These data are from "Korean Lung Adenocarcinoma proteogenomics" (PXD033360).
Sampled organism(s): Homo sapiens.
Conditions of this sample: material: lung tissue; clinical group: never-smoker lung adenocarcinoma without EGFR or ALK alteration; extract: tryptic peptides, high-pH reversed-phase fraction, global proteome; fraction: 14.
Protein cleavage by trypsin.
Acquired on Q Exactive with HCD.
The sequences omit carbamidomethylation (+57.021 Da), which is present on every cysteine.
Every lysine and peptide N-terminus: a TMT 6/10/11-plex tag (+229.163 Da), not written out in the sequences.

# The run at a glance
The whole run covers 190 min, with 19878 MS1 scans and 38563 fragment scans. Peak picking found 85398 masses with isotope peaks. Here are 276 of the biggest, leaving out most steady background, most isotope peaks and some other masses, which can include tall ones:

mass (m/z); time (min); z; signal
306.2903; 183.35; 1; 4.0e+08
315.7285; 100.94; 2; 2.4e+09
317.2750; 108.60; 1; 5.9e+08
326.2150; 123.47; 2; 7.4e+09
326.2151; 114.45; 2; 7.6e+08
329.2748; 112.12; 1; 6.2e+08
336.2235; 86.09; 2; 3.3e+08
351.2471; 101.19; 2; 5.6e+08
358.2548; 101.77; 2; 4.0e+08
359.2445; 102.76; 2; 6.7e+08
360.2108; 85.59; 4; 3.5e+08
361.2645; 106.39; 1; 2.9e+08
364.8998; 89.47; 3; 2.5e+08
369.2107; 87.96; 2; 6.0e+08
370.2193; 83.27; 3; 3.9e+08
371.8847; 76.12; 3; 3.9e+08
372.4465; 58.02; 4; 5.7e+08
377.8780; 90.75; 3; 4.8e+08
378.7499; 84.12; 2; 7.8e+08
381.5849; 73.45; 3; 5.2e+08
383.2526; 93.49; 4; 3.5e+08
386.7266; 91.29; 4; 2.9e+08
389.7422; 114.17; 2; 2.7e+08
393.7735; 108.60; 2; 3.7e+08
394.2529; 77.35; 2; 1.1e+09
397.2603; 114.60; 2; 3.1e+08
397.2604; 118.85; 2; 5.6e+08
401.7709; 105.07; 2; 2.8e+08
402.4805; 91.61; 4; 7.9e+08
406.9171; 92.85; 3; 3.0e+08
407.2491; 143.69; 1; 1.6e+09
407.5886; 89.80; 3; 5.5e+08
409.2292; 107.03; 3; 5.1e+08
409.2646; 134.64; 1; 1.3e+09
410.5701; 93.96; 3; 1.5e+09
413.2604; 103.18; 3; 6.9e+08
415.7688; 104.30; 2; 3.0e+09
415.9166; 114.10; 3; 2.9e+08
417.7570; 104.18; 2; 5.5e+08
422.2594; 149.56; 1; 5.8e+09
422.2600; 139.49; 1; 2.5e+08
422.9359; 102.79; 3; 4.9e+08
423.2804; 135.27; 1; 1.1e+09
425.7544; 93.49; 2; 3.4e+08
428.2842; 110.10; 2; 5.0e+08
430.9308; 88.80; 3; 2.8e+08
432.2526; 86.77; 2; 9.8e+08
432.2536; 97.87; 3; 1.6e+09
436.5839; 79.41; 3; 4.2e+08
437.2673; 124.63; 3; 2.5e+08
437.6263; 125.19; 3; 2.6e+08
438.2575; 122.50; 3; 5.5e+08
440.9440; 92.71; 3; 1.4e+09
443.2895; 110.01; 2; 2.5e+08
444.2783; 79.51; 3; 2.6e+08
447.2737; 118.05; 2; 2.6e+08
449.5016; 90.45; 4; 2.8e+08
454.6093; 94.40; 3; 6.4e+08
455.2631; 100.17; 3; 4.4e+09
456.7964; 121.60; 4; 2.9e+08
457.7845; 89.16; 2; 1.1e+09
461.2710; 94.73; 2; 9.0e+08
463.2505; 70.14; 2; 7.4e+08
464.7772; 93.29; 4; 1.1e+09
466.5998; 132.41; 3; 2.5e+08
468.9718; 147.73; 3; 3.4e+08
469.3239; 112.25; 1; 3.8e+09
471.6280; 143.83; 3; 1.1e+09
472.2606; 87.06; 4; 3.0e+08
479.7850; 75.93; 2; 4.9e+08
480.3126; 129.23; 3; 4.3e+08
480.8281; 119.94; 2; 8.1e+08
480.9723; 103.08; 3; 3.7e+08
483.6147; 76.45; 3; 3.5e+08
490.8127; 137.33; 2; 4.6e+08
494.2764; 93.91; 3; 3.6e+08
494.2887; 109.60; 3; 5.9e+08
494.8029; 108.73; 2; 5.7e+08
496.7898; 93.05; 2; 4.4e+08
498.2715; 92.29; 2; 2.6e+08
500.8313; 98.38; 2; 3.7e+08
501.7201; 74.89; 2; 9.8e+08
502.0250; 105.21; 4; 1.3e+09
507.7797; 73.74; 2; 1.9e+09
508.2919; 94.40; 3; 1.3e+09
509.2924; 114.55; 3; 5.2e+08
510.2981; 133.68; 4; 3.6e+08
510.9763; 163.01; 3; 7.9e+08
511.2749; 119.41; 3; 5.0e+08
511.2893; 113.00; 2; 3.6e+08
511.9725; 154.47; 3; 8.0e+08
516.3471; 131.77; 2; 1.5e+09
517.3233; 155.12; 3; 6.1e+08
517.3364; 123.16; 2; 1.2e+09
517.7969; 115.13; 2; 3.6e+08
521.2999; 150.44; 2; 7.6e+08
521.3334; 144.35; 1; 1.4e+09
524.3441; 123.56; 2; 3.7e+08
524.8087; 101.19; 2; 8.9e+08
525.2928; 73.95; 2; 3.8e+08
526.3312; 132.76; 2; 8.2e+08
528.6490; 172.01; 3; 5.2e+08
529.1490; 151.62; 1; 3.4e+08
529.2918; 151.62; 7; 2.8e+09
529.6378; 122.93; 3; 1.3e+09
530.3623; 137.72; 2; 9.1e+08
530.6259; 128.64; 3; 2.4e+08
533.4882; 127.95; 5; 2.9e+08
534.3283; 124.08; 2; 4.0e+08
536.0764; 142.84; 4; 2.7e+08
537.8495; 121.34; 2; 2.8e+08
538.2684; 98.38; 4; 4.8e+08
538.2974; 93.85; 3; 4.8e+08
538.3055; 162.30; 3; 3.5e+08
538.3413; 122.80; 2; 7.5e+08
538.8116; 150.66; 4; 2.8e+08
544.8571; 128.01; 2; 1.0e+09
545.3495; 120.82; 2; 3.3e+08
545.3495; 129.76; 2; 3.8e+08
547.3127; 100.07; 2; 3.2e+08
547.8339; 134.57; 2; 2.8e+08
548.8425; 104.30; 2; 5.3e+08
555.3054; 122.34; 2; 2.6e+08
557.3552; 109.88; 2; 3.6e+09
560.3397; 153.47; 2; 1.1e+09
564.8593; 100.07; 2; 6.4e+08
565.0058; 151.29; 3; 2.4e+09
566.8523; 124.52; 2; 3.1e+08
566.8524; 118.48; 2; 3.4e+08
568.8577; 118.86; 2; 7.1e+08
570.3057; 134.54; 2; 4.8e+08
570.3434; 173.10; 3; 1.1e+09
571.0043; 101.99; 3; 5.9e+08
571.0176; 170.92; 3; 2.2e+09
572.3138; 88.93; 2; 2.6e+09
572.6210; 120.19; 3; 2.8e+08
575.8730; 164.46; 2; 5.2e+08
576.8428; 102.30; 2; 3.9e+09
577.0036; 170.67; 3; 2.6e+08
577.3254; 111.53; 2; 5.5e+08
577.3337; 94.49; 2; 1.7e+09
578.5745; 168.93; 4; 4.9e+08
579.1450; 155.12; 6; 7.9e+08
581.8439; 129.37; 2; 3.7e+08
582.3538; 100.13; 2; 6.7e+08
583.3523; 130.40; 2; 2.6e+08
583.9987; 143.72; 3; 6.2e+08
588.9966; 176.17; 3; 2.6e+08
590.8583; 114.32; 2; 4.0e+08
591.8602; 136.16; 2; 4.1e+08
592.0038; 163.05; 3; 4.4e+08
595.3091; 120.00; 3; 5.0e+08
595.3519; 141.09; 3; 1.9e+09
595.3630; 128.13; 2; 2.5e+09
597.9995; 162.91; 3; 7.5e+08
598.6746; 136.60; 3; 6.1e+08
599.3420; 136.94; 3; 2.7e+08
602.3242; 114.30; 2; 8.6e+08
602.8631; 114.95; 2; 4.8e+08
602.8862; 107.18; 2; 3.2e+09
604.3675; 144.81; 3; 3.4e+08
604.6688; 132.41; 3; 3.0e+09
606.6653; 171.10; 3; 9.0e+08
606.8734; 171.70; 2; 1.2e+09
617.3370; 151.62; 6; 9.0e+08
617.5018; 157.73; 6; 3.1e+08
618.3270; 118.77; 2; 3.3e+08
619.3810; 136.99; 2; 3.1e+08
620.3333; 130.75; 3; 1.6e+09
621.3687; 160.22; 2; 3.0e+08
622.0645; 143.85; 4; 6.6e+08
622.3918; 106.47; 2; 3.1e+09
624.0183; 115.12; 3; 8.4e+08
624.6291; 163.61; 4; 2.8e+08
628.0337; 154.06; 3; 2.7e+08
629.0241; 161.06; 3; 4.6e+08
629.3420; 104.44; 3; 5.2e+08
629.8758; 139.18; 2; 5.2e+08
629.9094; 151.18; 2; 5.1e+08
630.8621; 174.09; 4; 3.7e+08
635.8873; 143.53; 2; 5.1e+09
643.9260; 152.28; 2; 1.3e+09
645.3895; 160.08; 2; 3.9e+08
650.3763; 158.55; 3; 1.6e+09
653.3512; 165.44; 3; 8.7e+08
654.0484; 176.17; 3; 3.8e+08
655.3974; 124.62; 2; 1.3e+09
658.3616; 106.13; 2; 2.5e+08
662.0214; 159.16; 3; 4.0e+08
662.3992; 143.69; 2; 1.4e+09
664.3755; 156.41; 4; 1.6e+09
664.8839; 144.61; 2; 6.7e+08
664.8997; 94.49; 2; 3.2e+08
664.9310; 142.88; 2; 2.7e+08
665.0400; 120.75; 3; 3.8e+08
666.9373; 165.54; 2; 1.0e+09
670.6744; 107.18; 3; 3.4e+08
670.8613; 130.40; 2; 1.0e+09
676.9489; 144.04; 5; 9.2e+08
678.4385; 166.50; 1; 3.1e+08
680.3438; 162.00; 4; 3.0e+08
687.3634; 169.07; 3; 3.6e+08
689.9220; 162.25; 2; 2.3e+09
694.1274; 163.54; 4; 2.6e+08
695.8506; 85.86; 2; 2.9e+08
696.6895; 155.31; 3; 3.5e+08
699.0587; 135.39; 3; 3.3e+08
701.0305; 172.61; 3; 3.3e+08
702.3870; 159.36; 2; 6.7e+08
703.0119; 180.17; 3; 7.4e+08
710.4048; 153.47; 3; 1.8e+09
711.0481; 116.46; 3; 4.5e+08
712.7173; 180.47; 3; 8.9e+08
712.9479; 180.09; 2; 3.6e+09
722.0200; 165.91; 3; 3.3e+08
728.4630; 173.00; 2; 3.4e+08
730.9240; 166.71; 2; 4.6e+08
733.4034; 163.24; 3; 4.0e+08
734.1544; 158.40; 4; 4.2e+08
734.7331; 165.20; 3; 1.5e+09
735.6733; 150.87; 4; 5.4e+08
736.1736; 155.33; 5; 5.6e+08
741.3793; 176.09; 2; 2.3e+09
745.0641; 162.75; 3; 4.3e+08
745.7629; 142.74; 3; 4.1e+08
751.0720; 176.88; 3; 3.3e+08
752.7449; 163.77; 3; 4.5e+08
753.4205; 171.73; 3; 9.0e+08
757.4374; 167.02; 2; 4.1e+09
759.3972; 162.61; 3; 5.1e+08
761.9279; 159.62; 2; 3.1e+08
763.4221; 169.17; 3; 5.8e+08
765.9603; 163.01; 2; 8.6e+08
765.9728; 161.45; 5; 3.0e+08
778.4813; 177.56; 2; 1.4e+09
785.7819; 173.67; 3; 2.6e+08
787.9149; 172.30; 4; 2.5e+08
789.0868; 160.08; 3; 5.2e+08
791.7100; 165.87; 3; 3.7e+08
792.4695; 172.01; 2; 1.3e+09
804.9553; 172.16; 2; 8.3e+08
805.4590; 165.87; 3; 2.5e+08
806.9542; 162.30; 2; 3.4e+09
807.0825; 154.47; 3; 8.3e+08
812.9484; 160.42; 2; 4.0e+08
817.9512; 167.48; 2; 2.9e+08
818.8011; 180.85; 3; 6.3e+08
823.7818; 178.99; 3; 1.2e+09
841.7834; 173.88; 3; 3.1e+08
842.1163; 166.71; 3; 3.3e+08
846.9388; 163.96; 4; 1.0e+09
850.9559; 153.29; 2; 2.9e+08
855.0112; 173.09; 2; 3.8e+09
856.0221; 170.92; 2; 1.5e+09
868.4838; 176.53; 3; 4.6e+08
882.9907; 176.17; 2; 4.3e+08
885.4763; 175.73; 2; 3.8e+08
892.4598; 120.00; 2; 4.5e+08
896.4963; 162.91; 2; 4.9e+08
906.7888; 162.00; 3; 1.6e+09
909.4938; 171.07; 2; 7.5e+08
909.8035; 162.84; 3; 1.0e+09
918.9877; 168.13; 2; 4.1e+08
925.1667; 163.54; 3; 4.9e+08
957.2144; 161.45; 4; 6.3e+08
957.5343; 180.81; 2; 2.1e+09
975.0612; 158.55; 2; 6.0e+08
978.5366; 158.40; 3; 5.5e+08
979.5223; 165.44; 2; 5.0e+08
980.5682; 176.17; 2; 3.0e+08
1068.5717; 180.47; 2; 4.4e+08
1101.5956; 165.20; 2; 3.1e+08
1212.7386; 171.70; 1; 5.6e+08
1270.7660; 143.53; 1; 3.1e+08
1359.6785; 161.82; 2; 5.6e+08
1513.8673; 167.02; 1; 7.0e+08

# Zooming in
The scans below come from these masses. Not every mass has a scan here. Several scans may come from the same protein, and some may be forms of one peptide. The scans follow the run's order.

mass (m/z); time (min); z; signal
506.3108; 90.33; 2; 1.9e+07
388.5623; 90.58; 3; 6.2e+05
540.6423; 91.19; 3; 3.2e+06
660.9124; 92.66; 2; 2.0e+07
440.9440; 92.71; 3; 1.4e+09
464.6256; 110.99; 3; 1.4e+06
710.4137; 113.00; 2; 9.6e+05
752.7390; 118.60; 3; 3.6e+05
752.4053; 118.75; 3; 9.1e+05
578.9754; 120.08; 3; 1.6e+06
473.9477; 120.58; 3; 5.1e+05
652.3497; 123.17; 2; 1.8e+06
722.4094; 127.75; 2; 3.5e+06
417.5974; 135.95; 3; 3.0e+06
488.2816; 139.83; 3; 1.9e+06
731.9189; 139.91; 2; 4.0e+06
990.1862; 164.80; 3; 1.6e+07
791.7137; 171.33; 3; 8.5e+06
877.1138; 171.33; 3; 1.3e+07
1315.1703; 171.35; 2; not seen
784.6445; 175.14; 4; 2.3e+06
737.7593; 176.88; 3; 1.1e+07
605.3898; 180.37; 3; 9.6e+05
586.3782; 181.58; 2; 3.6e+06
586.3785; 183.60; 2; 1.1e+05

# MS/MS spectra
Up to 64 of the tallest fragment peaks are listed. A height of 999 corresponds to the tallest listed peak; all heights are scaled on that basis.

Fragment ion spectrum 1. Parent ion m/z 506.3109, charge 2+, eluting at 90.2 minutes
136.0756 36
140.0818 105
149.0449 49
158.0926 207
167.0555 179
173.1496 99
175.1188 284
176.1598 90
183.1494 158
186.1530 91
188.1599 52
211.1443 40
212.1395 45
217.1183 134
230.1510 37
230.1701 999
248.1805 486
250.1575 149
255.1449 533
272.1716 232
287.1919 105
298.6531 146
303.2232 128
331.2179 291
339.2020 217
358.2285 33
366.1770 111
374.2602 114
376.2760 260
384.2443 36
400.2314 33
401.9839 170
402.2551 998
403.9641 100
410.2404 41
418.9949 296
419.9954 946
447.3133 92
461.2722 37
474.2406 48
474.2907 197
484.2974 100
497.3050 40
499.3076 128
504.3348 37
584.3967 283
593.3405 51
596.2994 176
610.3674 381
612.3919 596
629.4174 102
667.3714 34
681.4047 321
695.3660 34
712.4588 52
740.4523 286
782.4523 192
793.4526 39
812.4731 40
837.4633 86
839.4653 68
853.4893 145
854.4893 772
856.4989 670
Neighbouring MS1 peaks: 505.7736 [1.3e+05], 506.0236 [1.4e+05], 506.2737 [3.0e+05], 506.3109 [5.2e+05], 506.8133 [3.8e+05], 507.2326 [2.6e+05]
Proposed peptide: TAPIQPR
Confidence in the match: 0.99
Protein: Advanced glycosylation end product-specific receptor (AGER, Q15109)
Identified fragments: 230.1701 is intact tag | 402.2551 is b2 | 612.3919 is b4 | 255.1449 is y2-NH3 | 610.3674 is y5 | 681.4047 is y6 | 331.2179 is b1 | 740.4523 is b5 | 175.1188 is y1 | 584.3967 is a4 | 272.1716 is y2 | 339.2020 is int. PIQ | 158.0926 is y1-NH3 | 303.2232 is a1 | 499.3076 is b3 | 374.2602 is a2 | 712.4588 is a5 | 593.3405 is y5-NH3 | 410.2404 is int. APIQ | 497.3050 is p-H2O++ | 384.2443 is b2-H2O | 400.2314 is y3

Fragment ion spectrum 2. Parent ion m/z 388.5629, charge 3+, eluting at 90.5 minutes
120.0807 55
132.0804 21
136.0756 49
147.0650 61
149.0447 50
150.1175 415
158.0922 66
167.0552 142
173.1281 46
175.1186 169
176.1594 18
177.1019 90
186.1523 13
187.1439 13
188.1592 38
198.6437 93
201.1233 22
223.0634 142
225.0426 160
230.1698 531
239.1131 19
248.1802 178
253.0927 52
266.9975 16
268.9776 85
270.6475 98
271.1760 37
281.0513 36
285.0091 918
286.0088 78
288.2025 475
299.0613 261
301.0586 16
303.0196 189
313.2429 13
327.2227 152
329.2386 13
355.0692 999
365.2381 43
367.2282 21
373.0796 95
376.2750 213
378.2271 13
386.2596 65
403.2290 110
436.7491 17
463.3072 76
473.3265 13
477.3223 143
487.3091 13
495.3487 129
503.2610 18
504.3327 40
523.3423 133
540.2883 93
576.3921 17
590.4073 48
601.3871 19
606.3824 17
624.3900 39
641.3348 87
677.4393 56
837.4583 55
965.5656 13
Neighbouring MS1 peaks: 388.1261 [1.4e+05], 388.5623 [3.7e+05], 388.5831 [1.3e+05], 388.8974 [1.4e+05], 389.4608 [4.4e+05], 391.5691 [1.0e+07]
Proposed peptide: PPVTHDLR
Confidence in the match: 0.99
Protein: DnaJ homolog subfamily B member 1 (DNAJB1, P25685)
Identified fragments: 230.1698 is intact tag | 288.2025 is y2 | 175.1186 is y1 | 327.2227 is b1 | 523.3423 is b3 | 495.3487 is a3 | 403.2290 is y3 | 270.6475 is y4++ | 540.2883 is y4 | 641.3348 is y5 | 158.0922 is y1-NH3 | 837.4583 is y7 | 624.3900 is b4 | 271.1760 is y2-NH3 | 606.3824 is b4-H2O

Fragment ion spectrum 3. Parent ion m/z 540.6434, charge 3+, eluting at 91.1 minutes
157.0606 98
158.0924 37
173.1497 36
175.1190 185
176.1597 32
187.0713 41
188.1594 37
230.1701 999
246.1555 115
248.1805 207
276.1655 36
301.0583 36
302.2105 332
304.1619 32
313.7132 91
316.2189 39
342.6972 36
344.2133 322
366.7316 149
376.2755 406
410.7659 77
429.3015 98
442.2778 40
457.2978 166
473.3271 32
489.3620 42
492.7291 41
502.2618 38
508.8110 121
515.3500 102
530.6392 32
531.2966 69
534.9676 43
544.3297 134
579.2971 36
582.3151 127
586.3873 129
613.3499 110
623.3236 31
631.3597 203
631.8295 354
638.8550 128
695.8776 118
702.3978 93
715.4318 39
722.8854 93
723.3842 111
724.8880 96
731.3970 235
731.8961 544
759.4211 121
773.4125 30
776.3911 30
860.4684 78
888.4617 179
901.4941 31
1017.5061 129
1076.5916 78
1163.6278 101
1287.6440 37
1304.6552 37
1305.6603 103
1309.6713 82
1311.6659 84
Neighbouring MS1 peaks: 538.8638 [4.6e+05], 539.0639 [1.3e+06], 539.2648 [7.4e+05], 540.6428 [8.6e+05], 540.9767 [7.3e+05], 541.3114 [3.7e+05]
Proposed peptide: NLSSAGEEARK
Confidence in the match: 0.99
Protein: Plakophilin-4 (PKP4, Q99569)
Identified fragments: 230.1701 is intact tag | 376.2755 is y1 | 302.2105 is y3++ | 344.2133 is b1 | 631.3597 is b4 | 888.4617 is b7 | 457.2978 is b2 | 366.7316 is y4++ | 544.3297 is b3 | 1017.5061 is b8 | 586.3873 is y3-NH3 | 638.8550 is y10++ | 582.3151 is y9++ | 759.4211 is b6 | 613.3499 is b4-H2O | 515.3500 is y2-NH3 | 1163.6278 is y9 | 429.3015 is a2 | 702.3978 is b5 | 1076.5916 is y8 | 860.4684 is a7 | 534.9676 is p-NH3+++ | 187.0713 is int. GE | 316.2189 is a1 | 715.4318 is y4-NH3 | 901.4941 is y6-NH3

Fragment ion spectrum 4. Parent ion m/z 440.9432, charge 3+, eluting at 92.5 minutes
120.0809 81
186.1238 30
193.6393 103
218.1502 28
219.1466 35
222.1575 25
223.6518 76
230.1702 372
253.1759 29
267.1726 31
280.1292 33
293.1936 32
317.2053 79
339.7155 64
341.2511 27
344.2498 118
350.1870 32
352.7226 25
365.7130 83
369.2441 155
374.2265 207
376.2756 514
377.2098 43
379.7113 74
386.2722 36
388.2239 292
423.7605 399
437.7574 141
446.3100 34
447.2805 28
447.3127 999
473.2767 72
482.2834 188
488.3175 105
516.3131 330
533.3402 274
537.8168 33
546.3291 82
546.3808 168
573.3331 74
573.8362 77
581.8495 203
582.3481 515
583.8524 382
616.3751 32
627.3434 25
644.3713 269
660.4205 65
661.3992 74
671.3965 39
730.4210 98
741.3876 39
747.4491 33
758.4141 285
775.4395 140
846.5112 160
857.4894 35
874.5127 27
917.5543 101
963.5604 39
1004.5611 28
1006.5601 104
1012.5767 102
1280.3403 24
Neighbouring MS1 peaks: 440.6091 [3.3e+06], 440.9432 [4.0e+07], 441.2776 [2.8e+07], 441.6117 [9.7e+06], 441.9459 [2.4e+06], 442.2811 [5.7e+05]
Proposed peptide: RFQNVAK
Confidence in the match: 0.99
Protein: Endoplasmin (HSP90B1, P14625) (or a close relative)
Identified fragments: 447.3127 is y2 | 376.2756 is y1 | 230.1702 is intact tag | 516.3131 is b2-NH3 | 388.2239 is b4++ | 758.4141 is b4-NH3 | 533.3402 is b2 | 644.3713 is b3-NH3 | 546.3808 is y3 | 846.5112 is a5 | 437.7574 is b5++ | 775.4395 is b4 | 193.6393 is b1++ | 120.0809 is imm F | 661.3992 is b3 | 379.7113 is b4-NH3++ | 473.2767 is b6++ | 660.4205 is y4 | 386.2722 is b1 | 857.4894 is b5-NH3 | 747.4491 is a4 | 267.1726 is b2++ | 874.5127 is b5

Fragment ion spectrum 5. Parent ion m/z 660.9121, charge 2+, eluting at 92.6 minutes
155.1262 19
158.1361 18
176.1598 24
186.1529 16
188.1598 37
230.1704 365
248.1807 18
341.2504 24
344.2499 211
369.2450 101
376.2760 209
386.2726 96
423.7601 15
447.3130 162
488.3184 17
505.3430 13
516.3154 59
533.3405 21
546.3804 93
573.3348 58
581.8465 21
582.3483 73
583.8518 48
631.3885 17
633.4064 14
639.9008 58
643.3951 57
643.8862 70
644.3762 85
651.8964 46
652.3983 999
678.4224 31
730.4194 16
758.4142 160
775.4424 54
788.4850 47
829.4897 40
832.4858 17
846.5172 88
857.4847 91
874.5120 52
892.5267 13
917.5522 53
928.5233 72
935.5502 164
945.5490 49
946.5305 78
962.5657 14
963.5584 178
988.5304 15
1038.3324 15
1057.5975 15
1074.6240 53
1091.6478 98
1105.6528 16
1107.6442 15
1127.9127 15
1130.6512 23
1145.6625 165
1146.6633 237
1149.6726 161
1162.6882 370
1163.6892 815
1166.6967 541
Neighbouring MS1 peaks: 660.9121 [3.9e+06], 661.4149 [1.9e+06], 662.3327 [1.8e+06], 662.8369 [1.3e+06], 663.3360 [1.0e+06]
Same neutral mass as scan 4, in a different charge state and at about the same time. The peaks in common include that scan's b1, b2, b4, b5, y1, y2 and y3.
Proposed peptide: RFQNVAK
Confidence in the match: 0.95
Protein: Endoplasmin (HSP90B1, P14625) (or a close relative)
Identified fragments: 652.3983 is p-NH3++ | 230.1704 is intact tag | 376.2760 is y1 | 935.5502 is y6 | 447.3130 is y2 | 758.4142 is b4-NH3 | 386.2726 is b1 | 546.3804 is y3 | 857.4847 is b5-NH3 | 846.5172 is a5 | 644.3762 is b3-NH3 | 928.5233 is b6-NH3 | 516.3154 is b2-NH3 | 643.3951 is b3-H2O | 775.4424 is b4 | 917.5522 is a6 | 874.5120 is b5 | 945.5490 is b6 | 788.4850 is y5 | 533.3405 is b2 | 633.4064 is a3 | 505.3430 is a2

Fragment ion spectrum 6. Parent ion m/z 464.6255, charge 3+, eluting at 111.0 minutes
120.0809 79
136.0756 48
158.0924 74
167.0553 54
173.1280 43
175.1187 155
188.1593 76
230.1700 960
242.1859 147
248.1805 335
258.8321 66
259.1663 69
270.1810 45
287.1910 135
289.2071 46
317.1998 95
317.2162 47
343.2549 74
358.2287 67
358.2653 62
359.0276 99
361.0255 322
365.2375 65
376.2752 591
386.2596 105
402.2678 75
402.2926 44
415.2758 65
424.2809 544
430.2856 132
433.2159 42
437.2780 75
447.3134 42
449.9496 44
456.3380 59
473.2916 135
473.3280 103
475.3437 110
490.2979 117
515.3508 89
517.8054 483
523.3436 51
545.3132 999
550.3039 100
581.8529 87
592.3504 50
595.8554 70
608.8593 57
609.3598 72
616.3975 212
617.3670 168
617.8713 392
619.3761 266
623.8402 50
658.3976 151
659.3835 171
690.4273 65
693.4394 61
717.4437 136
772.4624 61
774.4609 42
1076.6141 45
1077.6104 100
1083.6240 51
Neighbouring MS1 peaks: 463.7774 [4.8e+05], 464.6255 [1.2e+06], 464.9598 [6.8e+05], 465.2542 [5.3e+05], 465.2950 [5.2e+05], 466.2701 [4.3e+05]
Proposed peptide: SLDLTTRK
Confidence in the match: 0.95
Protein: Rho guanine nucleotide exchange factor 11 (ARHGEF11, O15085)
Identified fragments: 545.3132 is b3 | 230.1700 is intact tag | 376.2752 is y1 | 424.2809 is y5++ | 616.3975 is y3-NH3 | 658.3976 is b4 | 717.4437 is y4-NH3 | 430.2856 is b2 | 317.1998 is b1 | 515.3508 is y2-NH3 | 415.2758 is y5-H2O++ | 358.2653 is y1-H2O | 317.2162 is y3++ | 289.2071 is a1 | 402.2926 is a2

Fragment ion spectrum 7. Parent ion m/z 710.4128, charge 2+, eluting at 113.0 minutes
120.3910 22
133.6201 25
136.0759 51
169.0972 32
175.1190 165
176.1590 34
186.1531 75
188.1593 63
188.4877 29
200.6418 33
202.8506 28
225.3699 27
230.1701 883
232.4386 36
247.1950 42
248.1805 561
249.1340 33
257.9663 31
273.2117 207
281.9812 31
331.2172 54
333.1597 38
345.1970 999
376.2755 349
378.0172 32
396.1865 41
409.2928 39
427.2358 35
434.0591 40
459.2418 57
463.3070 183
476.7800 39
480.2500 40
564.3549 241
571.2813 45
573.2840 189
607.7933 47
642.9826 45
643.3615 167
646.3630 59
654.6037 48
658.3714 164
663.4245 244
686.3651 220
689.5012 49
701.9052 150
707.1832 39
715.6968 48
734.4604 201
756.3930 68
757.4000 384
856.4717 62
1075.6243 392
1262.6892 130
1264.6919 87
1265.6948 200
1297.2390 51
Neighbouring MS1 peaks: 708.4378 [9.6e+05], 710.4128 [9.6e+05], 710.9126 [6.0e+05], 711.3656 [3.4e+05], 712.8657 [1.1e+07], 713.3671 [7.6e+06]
Proposed peptide: N[Deamidated]NNLAVTSK
Confidence in the match: 0.99
Protein: V-type proton ATPase subunit C 1 (ATP6V1C1, P21283)
Identified fragments: 345.1970 is b1 | 230.1701 is intact tag | 1075.6243 is y8 | 757.4000 is b5 | 376.2755 is y1 | 663.4245 is y4 | 564.3549 is y3 | 686.3651 is b4 | 734.4604 is y5 | 573.2840 is b3 | 463.3070 is y2 | 658.3714 is a4 | 701.9052 is p-NH3++ | 856.4717 is b6 | 459.2418 is b2

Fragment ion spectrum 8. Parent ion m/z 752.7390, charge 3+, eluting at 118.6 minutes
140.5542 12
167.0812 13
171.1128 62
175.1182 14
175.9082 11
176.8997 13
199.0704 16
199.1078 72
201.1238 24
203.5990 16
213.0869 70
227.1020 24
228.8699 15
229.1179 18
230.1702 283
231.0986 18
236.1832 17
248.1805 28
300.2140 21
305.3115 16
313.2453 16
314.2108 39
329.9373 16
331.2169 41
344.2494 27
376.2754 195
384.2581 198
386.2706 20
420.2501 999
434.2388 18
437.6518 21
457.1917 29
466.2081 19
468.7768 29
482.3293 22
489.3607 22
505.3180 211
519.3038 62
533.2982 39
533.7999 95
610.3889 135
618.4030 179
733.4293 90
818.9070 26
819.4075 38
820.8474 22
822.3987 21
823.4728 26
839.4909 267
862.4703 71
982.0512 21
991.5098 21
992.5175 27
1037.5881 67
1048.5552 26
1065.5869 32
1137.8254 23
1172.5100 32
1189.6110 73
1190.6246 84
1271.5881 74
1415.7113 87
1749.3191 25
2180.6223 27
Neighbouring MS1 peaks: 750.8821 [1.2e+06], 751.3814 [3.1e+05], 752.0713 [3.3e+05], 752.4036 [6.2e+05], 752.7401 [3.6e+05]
Proposed peptide: RLQPDPEPTEEDIEK with an M+2 precursor
Confidence in the match: 0.99
Protein: Lysine-specific demethylase 5C (KDM5C, P41229) (or a close relative)
Identified fragments: 420.2501 is b5++ | 230.1702 is intact tag | 839.4909 is b5 | 505.3180 is y2 | 376.2754 is y1 | 618.4030 is y3 | 610.3889 is b3-NH3 | 533.7999 is b7++ M+1 | 733.4293 is y4 | 1415.7113 is y10 | 1190.6246 is y8 M+1 | 1189.6110 is y8 | 199.1078 is int. PT | 862.4703 is y5 | 213.0869 is int. PD | 1037.5881 is a7 | 171.1128 is int. PT-CO | 533.2982 is b7++ | 314.2108 is b3++ | 819.4075 is b12++ M+1 | 1065.5869 is b7 | 468.7768 is b6++ | 457.1917 is int. EPTE | 992.5175 is y6 M+1 | 818.9070 is b12++ | 1048.5552 is b7-NH3 | 227.1020 is int. PE | 201.1238 is int. DI-CO | 482.3293 is b2-NH3 | 991.5098 is y6 | 386.2706 is b1 | 229.1179 is int. DI | 231.0986 is int. TE

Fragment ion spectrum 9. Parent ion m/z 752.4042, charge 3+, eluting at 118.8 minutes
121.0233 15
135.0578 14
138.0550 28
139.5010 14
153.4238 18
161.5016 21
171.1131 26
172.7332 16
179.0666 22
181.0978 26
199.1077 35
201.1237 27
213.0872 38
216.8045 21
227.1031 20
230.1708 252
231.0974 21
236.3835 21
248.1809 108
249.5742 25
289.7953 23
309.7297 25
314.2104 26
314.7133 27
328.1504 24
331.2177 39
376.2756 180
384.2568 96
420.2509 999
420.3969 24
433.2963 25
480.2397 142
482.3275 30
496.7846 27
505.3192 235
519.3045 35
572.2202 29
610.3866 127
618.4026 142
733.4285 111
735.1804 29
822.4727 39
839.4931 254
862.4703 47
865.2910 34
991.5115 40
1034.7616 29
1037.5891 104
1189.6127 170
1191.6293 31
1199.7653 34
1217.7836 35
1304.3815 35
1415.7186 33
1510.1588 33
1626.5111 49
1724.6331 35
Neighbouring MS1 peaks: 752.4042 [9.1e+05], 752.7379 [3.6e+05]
Proposed peptide: RLQPDPEPTEEDIEK with an M+1 precursor
Confidence in the match: 0.99
Protein: Lysine-specific demethylase 5C (KDM5C, P41229) (or a close relative)
Identified fragments: 420.2509 is b5++ | 839.4931 is b5 | 230.1708 is intact tag | 505.3192 is y2 | 376.2756 is y1 | 1189.6127 is y8 | 618.4026 is y3 | 610.3866 is b3-NH3 | 733.4285 is y4 | 862.4703 is y5 | 991.5115 is y6 | 822.4727 is b5-NH3 | 213.0872 is int. PD | 199.1077 is int. PT | 1415.7186 is y10 | 482.3275 is b2-NH3 | 572.2202 is int. PTEED | 314.7133 is b3++ M+1 | 314.2104 is b3++ | 171.1131 is int. PT-CO | 181.0978 is int. PT-H2O | 328.1504 is int. EPT | 231.0974 is int. TE | 227.1031 is int. PE

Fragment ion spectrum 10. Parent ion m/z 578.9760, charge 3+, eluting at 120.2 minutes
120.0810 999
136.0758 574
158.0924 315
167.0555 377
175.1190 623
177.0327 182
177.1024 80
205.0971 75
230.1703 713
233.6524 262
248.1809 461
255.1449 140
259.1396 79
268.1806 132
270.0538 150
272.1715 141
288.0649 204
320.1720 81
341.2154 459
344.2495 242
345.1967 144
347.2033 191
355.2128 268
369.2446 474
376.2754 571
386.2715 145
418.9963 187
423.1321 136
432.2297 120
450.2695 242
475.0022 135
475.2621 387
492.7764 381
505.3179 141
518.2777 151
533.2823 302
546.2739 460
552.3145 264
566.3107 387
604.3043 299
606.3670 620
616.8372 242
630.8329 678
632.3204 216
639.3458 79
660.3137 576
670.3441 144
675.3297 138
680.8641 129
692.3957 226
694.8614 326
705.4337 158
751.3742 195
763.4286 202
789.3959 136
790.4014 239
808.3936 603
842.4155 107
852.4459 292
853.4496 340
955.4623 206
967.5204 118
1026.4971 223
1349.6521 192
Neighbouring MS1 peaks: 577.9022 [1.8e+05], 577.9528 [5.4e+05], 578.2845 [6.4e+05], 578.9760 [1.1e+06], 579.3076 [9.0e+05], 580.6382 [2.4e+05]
Proposed peptide: RPPEAFGFEQATR
Confidence in the match: 0.99
Protein: Lysine-specific demethylase 5C (KDM5C, P41229)
Identified fragments: 120.0810 is imm F | 230.1703 is intact tag | 630.8329 is b9++ | 175.1190 is y1 | 808.3936 is y7 | 566.3107 is b8++ | 475.2621 is y4 | 492.7764 is b7++ | 694.8614 is b10++ | 158.0924 is y1-NH3 | 604.3043 is y5 | 355.2128 is b4++ | 233.6524 is b2-NH3++ | 692.3957 is b4-NH3 | 1026.4971 is y9 | 955.4623 is y8 | 763.4286 is b5-NH3 | 751.3742 is y6 | 1349.6521 is y12 | 347.2033 is y3 | 386.2715 is b1 | 675.3297 is y12++ | 967.5204 is b7-NH3 | 177.1024 is int. FG-CO | 259.1396 is y2-NH3 | 205.0971 is int. FG

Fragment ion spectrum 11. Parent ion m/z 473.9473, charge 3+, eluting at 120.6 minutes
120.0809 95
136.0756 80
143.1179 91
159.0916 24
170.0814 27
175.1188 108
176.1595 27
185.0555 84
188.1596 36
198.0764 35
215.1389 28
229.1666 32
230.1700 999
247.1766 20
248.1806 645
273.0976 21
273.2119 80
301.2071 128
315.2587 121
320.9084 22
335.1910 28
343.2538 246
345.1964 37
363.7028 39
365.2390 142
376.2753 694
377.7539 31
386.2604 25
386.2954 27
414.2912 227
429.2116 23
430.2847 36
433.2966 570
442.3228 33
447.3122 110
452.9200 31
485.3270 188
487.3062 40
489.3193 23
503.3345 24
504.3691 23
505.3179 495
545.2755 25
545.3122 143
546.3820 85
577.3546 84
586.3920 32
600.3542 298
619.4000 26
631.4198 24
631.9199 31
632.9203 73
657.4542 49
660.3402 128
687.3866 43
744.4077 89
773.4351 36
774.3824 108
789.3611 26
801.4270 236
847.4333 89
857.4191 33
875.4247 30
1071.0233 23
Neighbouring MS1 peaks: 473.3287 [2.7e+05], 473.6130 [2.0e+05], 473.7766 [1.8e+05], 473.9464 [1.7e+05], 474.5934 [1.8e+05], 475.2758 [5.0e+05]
Proposed peptide: ALADSGGIEK with an M+1 precursor
Confidence in the match: 0.99
Protein: Plakophilin-4 (PKP4, Q99569)
Identified fragments: 230.1700 is intact tag | 376.2753 is y1 | 505.3179 is y2 | 600.3542 is b4 | 801.4270 is b7 | 414.2912 is b2 | 485.3270 is b3 | 301.2071 is b1 | 744.4077 is b6 | 273.2119 is a1 | 687.3866 is b5 | 487.3062 is y2-H2O | 773.4351 is a7 | 386.2954 is a2

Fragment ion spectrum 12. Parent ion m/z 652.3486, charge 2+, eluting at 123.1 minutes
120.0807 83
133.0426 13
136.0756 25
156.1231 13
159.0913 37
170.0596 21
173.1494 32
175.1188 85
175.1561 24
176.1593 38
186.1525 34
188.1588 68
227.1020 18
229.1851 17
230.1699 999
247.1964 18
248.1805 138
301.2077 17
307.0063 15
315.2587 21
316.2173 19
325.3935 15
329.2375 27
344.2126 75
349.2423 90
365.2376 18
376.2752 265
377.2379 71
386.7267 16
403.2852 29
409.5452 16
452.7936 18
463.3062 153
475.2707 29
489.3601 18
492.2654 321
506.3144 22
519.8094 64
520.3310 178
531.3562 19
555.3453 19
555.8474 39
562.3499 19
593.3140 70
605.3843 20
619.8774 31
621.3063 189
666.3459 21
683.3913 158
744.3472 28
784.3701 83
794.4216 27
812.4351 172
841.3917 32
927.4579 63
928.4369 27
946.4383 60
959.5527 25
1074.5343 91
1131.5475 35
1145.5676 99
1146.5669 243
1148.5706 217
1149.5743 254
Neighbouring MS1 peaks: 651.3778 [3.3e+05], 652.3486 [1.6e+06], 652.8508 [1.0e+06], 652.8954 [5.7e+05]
Proposed peptide: FDEYGSK
Confidence in the match: 0.99
Protein: Endoplasmin (HSP90B1, P14625) (or a close relative)
Identified fragments: 230.1699 is intact tag | 492.2654 is b2 | 376.2752 is y1 | 621.3063 is b3 | 520.3310 is y3 | 812.4351 is y5 | 683.3913 is y4 | 463.3062 is y2 | 349.2423 is a1 | 120.0807 is imm F | 784.3701 is b4 | 377.2379 is b1 | 593.3140 is a3 | 927.4579 is y6 | 841.3917 is b5 | 794.4216 is y5-H2O | 136.0756 is imm Y

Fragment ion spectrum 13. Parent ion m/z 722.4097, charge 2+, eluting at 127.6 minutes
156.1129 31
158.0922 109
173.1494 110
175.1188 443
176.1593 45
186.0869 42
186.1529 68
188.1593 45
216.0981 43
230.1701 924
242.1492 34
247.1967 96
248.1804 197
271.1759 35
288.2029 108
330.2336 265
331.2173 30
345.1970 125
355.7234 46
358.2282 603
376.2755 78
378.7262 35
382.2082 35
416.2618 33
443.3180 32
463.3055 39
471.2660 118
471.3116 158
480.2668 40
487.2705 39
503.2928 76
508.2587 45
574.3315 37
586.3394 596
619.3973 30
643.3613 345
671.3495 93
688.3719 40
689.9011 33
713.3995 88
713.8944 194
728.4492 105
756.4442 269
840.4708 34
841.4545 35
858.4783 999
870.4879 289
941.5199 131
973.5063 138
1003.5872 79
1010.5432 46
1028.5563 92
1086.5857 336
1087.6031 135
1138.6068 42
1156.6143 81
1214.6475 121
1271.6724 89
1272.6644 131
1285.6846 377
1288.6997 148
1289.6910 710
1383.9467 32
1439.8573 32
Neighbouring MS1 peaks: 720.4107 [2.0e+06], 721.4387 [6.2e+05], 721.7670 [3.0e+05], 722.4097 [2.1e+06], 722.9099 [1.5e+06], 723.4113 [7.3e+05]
Proposed peptide: QLDGLNASQIR
Confidence in the match: 0.99
Protein: Endoplasmin (HSP90B1, P14625)
Identified fragments: 858.4783 is y8 | 230.1701 is intact tag | 358.2282 is b1 | 586.3394 is b3 | 175.1188 is y1 | 643.3613 is b4 | 1086.5857 is y10 | 870.4879 is b6 | 756.4442 is b5 | 330.2336 is a1 | 713.8944 is p-NH3++ | 471.3116 is b2 | 973.5063 is y9 | 941.5199 is b7 | 158.0922 is y1-NH3 | 288.2029 is y2 | 728.4492 is a5 | 671.3495 is y6-NH3 | 1028.5563 is b8 | 713.3995 is p-H2O++ | 1156.6143 is b9 | 503.2928 is y4 | 1010.5432 is b8-H2O | 216.0981 is int. SQ | 1138.6068 is b9-H2O | 186.0869 is int. NA | 688.3719 is y6 | 574.3315 is y5 | 271.1759 is y2-NH3 | 841.4545 is y8-NH3 | 242.1492 is int. QI | 840.4708 is y8-H2O | 416.2618 is y3 | 443.3180 is a2

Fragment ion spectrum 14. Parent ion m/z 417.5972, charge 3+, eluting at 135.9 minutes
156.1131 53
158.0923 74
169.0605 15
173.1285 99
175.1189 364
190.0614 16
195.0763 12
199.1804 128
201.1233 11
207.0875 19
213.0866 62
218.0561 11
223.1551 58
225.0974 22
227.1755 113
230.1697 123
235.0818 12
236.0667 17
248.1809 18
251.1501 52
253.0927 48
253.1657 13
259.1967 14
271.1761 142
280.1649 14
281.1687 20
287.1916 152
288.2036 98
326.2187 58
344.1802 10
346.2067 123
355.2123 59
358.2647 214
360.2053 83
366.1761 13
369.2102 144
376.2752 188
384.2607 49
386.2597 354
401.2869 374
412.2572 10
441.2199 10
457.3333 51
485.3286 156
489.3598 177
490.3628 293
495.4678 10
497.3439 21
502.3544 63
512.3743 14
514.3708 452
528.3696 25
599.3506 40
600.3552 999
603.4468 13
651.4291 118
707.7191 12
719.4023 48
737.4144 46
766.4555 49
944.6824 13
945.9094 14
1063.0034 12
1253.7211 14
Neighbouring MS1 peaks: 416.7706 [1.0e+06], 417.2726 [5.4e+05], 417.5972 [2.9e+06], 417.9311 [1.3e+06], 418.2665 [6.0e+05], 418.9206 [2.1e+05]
Proposed peptide: GVVDHLLLR
Confidence in the match: 0.99
Protein: Cyclic GMP-AMP synthase (CGAS, Q8N884)
Identified fragments: 600.3552 is b4 | 514.3708 is y4 | 401.2869 is y3 | 175.1189 is y1 | 386.2597 is b2 | 358.2647 is a2 | 485.3286 is b3 | 287.1916 is b1 | 369.2102 is b5++ | 271.1761 is y2-NH3 | 199.1804 is int. LL-CO | 230.1697 is intact tag | 651.4291 is y5 | 227.1755 is int. LL | 288.2036 is y2 | 360.2053 is b5-H2O++ | 158.0923 is y1-NH3 | 223.1551 is int. HL-CO | 326.2187 is y5++ | 251.1501 is int. HL | 457.3333 is a3 | 384.2607 is y3-NH3 | 766.4555 is y6 | 719.4023 is b5-H2O | 253.0927 is int. DH | 737.4144 is b5 | 225.0974 is int. DH-CO | 497.3439 is y4-NH3 | 259.1967 is a1 | 366.1761 is int. DHL

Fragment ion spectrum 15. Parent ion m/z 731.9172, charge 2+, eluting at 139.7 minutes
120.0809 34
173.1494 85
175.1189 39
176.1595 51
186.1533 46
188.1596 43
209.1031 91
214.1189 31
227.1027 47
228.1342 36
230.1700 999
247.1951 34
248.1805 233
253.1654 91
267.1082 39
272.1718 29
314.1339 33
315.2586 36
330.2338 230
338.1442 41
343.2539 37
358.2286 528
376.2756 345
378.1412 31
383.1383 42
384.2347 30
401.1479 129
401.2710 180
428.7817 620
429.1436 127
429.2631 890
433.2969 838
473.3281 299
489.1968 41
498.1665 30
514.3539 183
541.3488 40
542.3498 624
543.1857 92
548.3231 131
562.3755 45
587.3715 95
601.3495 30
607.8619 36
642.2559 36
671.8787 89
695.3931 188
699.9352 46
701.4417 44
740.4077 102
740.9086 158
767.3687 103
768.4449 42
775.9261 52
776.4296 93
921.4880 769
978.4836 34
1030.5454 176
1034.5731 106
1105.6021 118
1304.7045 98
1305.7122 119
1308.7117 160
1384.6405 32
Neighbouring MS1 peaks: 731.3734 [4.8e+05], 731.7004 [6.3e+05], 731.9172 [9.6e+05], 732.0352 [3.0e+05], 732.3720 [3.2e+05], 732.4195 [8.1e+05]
Proposed peptide: QALPEFDGK
Confidence in the match: 0.99
Protein: Endoplasmin (HSP90B1, P14625) (or a close relative)
Identified fragments: 230.1700 is intact tag | 429.2631 is b2 | 433.2969 is y2 | 921.4880 is y6 | 542.3498 is b3 | 358.2286 is b1 | 376.2756 is y1 | 330.2338 is a1 | 695.3931 is y4 | 514.3539 is a3 | 401.2710 is a2 | 1030.5454 is b7 | 548.3231 is y3 | 1105.6021 is y8 | 1034.5731 is y7 | 227.1027 is int. PE | 768.4449 is b5 | 489.1968 is int. PEFD | 120.0809 is imm F

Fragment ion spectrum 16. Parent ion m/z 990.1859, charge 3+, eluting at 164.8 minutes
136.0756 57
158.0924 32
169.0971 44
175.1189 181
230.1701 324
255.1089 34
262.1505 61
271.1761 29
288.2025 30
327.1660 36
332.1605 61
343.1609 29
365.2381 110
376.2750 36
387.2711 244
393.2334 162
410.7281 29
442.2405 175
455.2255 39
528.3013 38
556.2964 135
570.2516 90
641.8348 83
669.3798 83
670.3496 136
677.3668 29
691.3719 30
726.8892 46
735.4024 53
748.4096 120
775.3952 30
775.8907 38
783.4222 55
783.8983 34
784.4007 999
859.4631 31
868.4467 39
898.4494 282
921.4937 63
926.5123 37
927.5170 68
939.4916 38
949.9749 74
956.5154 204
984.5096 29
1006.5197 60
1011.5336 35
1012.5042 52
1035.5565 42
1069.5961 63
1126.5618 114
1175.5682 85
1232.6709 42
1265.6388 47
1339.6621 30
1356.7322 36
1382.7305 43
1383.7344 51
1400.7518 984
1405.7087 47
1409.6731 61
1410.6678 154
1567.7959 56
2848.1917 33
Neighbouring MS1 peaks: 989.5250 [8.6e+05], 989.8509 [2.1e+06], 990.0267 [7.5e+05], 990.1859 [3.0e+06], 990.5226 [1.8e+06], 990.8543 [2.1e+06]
Proposed peptide: YYLNDLDRVADPAYLPTQQDVLR with an M+1 precursor
Confidence in the match: 0.99
Protein: Guanine nucleotide-binding protein G(q) subunit alpha (GNAQ, P50148)
Identified fragments: 784.4007 is b11++ | 1400.7518 is y12 | 230.1701 is intact tag | 898.4494 is b5 | 387.2711 is y3 | 956.5154 is y8 | 175.1189 is y1 | 442.2405 is int. DRVA | 393.2334 is b1 | 556.2964 is b2 | 1126.5618 is b7 | 365.2381 is a1 | 570.2516 is int. PTQQD | 669.3798 is b3 | 641.8348 is b8++ | 949.9749 is b14++ | 1069.5961 is y9 | 921.4937 is y16++ | 332.1605 is int. PAY | 1006.5197 is b15++ | 136.0756 is imm Y | 1567.7959 is b11 | 783.4222 is b4 | 1383.7344 is y12-NH3 | 1265.6388 is b8-NH3 | 726.8892 is b10++ | 169.0971 is int. PA | 1382.7305 is y12-H2O | 1035.5565 is y18++ | 1232.6709 is y10 | 868.4467 is b13++ | 455.2255 is int. PTQQ | 528.3013 is a2 | 939.4916 is y8-NH3 | 775.8907 is b11-NH3++ | 327.1660 is int. PTQ | 1011.5336 is b6 | 158.0924 is y1-NH3 | 859.4631 is y7 | 691.3719 is b9++ | 288.2025 is y2 | 775.3952 is b11-H2O++ | 343.1609 is int. LND | 271.1761 is y2-NH3

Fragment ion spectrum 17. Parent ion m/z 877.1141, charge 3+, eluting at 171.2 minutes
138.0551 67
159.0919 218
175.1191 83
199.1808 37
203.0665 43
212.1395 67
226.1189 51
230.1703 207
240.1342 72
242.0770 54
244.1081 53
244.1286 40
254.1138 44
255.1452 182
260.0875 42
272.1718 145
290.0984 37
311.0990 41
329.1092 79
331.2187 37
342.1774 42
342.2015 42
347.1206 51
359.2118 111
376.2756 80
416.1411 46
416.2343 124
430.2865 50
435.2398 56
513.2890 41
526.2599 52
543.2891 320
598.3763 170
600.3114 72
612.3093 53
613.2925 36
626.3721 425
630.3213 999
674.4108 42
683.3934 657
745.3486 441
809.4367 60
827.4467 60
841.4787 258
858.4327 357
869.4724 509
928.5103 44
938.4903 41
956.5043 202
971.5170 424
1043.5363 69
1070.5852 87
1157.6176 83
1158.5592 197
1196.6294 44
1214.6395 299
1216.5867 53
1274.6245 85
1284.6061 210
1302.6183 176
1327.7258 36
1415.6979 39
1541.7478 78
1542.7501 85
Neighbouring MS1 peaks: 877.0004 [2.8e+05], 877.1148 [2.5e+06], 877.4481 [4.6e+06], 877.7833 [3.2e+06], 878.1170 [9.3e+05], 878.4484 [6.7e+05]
Proposed peptide: EGPLGWSSDGSLGSVLLDSPSSPR
Confidence in the match: 0.99
Protein: LIM domain-containing protein 1 (LIMD1, Q9UGP4)
Identified fragments: 630.3213 is y6 | 683.3934 is b5 | 869.4724 is b6 | 745.3486 is y7 | 626.3721 is b4 | 971.5170 is y9 | 858.4327 is y8 | 543.2891 is y5 | 1214.6395 is y12 | 841.4787 is a6 | 159.0919 is imm W | 1284.6061 is b11-H2O | 230.1703 is intact tag | 956.5043 is b7 | 1158.5592 is b9 | 255.1452 is y2-NH3 | 1302.6183 is b11 | 598.3763 is a4 | 272.1718 is y2 | 416.2343 is b2 | 359.2118 is b1 | 1070.5852 is y10 | 1274.6245 is a11 | 1542.7501 is b14-H2O M+1 | 1157.6176 is y11 | 175.1191 is y1 | 1541.7478 is b14-H2O | 1043.5363 is b8 | 242.0770 is int. SDG-H2O | 244.1081 is int. GW | 612.3093 is y6-H2O | 526.2599 is y5-NH3 | 226.1189 is int. GSV-H2O | 347.1206 is int. SSDG | 1196.6294 is y12-H2O | 928.5103 is a7 | 203.0665 is int. SD | 342.2015 is int. LLD | 342.1774 is y3-NH3 | 260.0875 is int. SDG | 513.2890 is b3 | 938.4903 is b7-H2O | 244.1286 is int. GSV | 1415.6979 is b12 | 331.2187 is a1 | 290.0984 is int. SSD | 613.2925 is y6-NH3 | 1327.7258 is y13

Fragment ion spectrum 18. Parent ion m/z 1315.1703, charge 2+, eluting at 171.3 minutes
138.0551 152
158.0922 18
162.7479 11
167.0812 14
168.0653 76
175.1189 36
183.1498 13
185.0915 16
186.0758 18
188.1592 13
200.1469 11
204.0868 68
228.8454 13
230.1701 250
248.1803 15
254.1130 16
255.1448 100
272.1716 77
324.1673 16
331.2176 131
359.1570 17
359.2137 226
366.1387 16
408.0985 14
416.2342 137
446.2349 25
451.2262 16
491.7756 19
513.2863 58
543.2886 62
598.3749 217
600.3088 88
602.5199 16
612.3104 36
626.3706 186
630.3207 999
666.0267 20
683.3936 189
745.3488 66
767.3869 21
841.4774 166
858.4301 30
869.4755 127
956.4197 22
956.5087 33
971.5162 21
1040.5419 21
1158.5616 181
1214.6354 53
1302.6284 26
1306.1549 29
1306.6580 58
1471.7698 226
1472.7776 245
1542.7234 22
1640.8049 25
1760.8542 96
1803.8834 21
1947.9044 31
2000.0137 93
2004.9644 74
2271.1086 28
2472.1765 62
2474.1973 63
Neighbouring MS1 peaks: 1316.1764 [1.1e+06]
Same neutral mass as scan 17, in a different charge state and at about the same time. Shared peaks include that scan's y1, y2, y5, y6, y7, y8, y9 and y12.
Proposed peptide: EGPLGWSSDGSLGSVLLDSPSSPR
Confidence in the match: 0.99
Protein: LIM domain-containing protein 1 (LIMD1, Q9UGP4)
Identified fragments: 630.3207 is y6 | 230.1701 is intact tag | 1472.7776 is y15 M+1 | 1471.7698 is y15 | 359.2137 is b1 | 598.3749 is a4 | 683.3936 is b5 | 626.3706 is b4 | 1158.5616 is b9 | 841.4774 is a6 | 416.2342 is b2 | 331.2176 is a1 | 869.4755 is b6 | 255.1448 is y2-NH3 | 1760.8542 is y18 | 2000.0137 is b18 | 272.1716 is y2 | 745.3488 is y7 | 543.2886 is y5 | 513.2863 is b3 | 1306.6580 is p-NH3++ | 1214.6354 is y12 | 612.3104 is y6-H2O | 175.1189 is y1 | 956.5087 is b7 | 858.4301 is y8 | 1306.1549 is p-H2O++ | 446.2349 is y4 | 1640.8049 is b15-H2O | 971.5162 is y9 | 158.0922 is y1-NH3 | 359.1570 is int. SPSS | 185.0915 is int. SP | 167.0812 is int. SP-H2O

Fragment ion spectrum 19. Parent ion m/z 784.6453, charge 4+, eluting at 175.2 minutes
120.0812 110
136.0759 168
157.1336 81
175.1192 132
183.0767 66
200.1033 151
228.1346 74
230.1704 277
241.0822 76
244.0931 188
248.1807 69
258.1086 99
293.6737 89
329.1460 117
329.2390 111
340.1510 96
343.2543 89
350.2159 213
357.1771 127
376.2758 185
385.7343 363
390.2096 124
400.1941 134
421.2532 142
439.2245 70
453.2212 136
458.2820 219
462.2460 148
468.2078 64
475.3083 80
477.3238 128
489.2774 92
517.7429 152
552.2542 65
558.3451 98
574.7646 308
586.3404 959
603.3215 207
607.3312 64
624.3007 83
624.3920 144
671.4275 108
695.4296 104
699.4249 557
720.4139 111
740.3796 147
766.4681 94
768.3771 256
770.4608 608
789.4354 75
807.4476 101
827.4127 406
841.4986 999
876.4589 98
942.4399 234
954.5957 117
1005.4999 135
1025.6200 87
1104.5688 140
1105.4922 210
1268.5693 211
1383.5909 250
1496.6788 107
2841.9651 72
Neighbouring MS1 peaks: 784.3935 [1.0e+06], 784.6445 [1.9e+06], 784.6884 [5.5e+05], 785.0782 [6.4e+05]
Proposed peptide: no reliable match

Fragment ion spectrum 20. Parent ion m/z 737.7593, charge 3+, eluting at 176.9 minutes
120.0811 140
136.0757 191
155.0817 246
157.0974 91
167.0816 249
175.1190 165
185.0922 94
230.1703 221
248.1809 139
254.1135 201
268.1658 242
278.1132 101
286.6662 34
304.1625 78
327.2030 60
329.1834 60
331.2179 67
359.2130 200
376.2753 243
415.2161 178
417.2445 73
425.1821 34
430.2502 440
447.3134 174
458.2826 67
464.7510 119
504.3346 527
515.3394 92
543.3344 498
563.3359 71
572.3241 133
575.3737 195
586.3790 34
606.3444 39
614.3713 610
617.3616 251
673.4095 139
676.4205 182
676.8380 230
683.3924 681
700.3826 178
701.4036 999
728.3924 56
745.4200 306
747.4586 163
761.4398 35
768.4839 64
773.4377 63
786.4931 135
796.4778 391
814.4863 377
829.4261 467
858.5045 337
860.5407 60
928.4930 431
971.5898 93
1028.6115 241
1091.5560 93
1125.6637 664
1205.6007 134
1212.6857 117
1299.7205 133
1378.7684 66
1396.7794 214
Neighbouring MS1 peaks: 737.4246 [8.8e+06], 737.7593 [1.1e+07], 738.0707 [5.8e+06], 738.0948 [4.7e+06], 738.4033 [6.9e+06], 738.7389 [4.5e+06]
Proposed peptide: EALASLPSSPGLLQSLLER with an M+1 precursor
Confidence in the match: 0.99
Protein: Lysine-specific demethylase 5C (KDM5C, P41229)
Identified fragments: 701.4036 is b5 | 683.3924 is b5-H2O | 1125.6637 is y10 | 614.3713 is b4 | 543.3344 is b3 | 430.2502 is b2 | 796.4778 is b6-H2O | 814.4863 is b6 | 858.5045 is y7 | 745.4200 is y6 | 617.3616 is y5 | 167.0816 is int. PS-H2O | 155.0817 is int. PG | 268.1658 is int. PGL | 1028.6115 is y9 | 230.1703 is intact tag | 1396.7794 is y13 | 359.2130 is b1 | 175.1190 is y1 | 673.4095 is a5 | 786.4931 is a6 | 1299.7205 is y12 | 1212.6857 is y11 | 185.0922 is int. PS | 971.5898 is y8 | 515.3394 is a3 | 157.0974 is int. PS-CO | 304.1625 is y2 | 417.2445 is y3 | 563.3359 is y10++ | 331.2179 is a1 | 1378.7684 is y13-H2O | 329.1834 is int. LQS | 728.3924 is y6-NH3 | 586.3790 is a4

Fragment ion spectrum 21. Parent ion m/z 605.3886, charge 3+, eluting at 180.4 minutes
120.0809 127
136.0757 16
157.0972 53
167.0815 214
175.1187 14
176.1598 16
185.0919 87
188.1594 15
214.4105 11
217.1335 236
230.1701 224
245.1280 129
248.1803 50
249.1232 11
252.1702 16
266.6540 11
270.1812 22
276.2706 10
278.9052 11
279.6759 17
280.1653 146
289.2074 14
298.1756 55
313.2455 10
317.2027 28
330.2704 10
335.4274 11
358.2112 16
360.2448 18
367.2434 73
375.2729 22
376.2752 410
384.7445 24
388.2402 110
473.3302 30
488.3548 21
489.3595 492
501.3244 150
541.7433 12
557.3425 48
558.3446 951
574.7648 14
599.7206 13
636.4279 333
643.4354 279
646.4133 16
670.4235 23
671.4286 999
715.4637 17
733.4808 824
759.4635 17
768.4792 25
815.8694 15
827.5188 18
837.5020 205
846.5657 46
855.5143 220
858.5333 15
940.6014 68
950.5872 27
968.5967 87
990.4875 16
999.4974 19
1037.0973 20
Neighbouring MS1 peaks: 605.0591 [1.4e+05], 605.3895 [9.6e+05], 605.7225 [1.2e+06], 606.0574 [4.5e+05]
Proposed peptide: SALGIPSLLPFLK
Confidence in the match: 0.99
Protein: Splicing factor 3B subunit 1 (SF3B1, O75533)
Identified fragments: 671.4286 is b5 | 558.3446 is b4 | 733.4808 is y4 | 489.3595 is y2 | 376.2752 is y1 | 636.4279 is y3 | 643.4354 is a5 | 217.1335 is int. PF-CO | 230.1701 is intact tag | 855.5143 is b7 | 167.0815 is int. PS-H2O | 837.5020 is b7-H2O | 501.3244 is b3 | 280.1653 is int. IPS-H2O | 245.1280 is int. PF | 120.0809 is imm F | 388.2402 is b2 | 185.0919 is int. PS | 968.5967 is b8 | 367.2434 is y4++ | 940.6014 is a8 | 298.1756 is int. IPS | 157.0972 is int. PS-CO | 846.5657 is y5 | 473.3302 is a3 | 317.2027 is b1 | 950.5872 is b8-H2O | 768.4792 is b6 | 360.2448 is a2 | 827.5188 is a7 | 358.2112 is int. LPF | 289.2074 is a1

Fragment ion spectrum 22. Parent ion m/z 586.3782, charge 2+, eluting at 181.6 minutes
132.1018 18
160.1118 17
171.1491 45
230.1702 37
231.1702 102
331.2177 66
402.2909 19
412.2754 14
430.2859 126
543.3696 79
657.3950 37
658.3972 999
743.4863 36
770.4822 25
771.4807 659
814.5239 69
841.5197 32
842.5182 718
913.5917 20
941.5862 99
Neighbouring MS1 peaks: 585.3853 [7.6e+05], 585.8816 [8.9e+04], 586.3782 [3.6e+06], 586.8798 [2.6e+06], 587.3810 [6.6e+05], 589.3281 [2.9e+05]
Proposed peptide: TVLDLAVVL
Confidence in the match: 0.99
Protein: Endoplasmin (HSP90B1, P14625)
Identified fragments: 658.3972 is b4 | 842.5182 is b6 | 771.4807 is b5 | 430.2859 is b2 | 231.1702 is y2 | 941.5862 is b7 | 543.3696 is b3 | 814.5239 is a6 | 331.2177 is b1 | 230.1702 is intact tag | 743.4863 is a5 | 913.5917 is a7 | 402.2909 is a2 | 132.1018 is y1 | 412.2754 is b2-H2O

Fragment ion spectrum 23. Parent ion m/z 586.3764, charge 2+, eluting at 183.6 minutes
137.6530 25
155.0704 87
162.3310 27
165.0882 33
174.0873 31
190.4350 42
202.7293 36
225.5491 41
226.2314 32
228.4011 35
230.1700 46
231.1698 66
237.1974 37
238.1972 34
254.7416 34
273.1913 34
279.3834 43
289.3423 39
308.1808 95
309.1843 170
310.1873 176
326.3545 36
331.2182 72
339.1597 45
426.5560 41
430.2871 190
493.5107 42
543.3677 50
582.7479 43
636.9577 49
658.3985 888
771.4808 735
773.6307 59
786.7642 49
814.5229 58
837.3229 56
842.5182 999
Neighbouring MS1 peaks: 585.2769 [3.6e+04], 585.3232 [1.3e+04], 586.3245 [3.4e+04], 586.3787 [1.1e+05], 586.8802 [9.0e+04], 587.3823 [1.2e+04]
The same precursor as scan 22, but 2 min later. The peaks in common include scan 22's b1, b2, b3, b4, b5, b6 and y2.
Proposed peptide: TVLDLAVVL
Confidence in the match: 0.99
Protein: Endoplasmin (HSP90B1, P14625)
Identified fragments: 842.5182 is b6 | 658.3985 is b4 | 771.4808 is b5 | 430.2871 is b2 | 331.2182 is b1 | 231.1698 is y2 | 814.5229 is a6 | 543.3677 is b3 | 230.1700 is intact tag

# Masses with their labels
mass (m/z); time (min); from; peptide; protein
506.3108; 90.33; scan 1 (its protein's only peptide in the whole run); TAPIQPR; AGER (rests on one peptide)
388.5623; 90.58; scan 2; PPVTHDLR; DNAJB1
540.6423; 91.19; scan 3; NLSSAGEEARK; PKP4
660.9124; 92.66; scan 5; RFQNVAK; HSP90B1 (or a close relative)
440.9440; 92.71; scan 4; RFQNVAK; HSP90B1 (or a close relative)
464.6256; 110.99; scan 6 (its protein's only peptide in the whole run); SLDLTTRK; ARHGEF11 (rests on one peptide)
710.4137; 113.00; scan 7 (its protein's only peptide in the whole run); N[Deamidated]NNLAVTSK; ATP6V1C1 (rests on one peptide)
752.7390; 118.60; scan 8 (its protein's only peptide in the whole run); RLQPDPEPTEEDIEK with an M+2 precursor; KDM5C (or a close relative) (rests on one peptide)
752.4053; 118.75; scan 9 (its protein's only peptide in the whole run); RLQPDPEPTEEDIEK with an M+1 precursor; KDM5C (or a close relative) (rests on one peptide)
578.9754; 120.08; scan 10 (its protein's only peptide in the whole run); RPPEAFGFEQATR; KDM5C (rests on one peptide)
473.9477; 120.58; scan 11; ALADSGGIEK with an M+1 precursor; PKP4
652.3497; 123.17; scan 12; FDEYGSK; HSP90B1 (or a close relative)
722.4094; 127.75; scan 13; QLDGLNASQIR; HSP90B1
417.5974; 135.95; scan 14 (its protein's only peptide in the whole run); GVVDHLLLR; CGAS (rests on one peptide)
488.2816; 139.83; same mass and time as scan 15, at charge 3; QALPEFDGK; HSP90B1 (or a close relative)
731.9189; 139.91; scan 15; QALPEFDGK; HSP90B1 (or a close relative)
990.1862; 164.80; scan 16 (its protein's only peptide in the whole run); YYLNDLDRVADPAYLPTQQDVLR with an M+1 precursor; GNAQ (rests on one peptide)
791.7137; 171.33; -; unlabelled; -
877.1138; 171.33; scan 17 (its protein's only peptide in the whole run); EGPLGWSSDGSLGSVLLDSPSSPR; LIMD1 (rests on one peptide)
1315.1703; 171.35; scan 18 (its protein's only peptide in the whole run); EGPLGWSSDGSLGSVLLDSPSSPR; LIMD1 (rests on one peptide)
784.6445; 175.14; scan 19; unlabelled; -
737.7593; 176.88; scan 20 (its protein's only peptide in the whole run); EALASLPSSPGLLQSLLER with an M+1 precursor; KDM5C (rests on one peptide)
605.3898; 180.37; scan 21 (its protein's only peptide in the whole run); SALGIPSLLPFLK; SF3B1 (rests on one peptide)
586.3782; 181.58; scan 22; TVLDLAVVL; HSP90B1
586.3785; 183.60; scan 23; TVLDLAVVL; HSP90B1

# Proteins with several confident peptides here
- Scans 3 and 11: 2 peptides of Plakophilin-4 (PKP4, Q99569). These scans cover residues 699-709 and 955-964 of its 1192 residues.
- Scans 4, 5, 12, 13, 15, 22 and 23: 5 peptides of Endoplasmin (HSP90B1, P14625). These scans cover residues 57-67, 398-404, 578-593 and 709-717 of its 803 residues. 3 of the peptides could also come from a close relative.
- Scans 8, 9, 10 and 20: 3 peptides of Lysine-specific demethylase 5C (KDM5C, P41229). These scans cover residues 215-229, 378-390 and 889-907 of its 1560 residues. 1 of the peptides could also come from a close relative.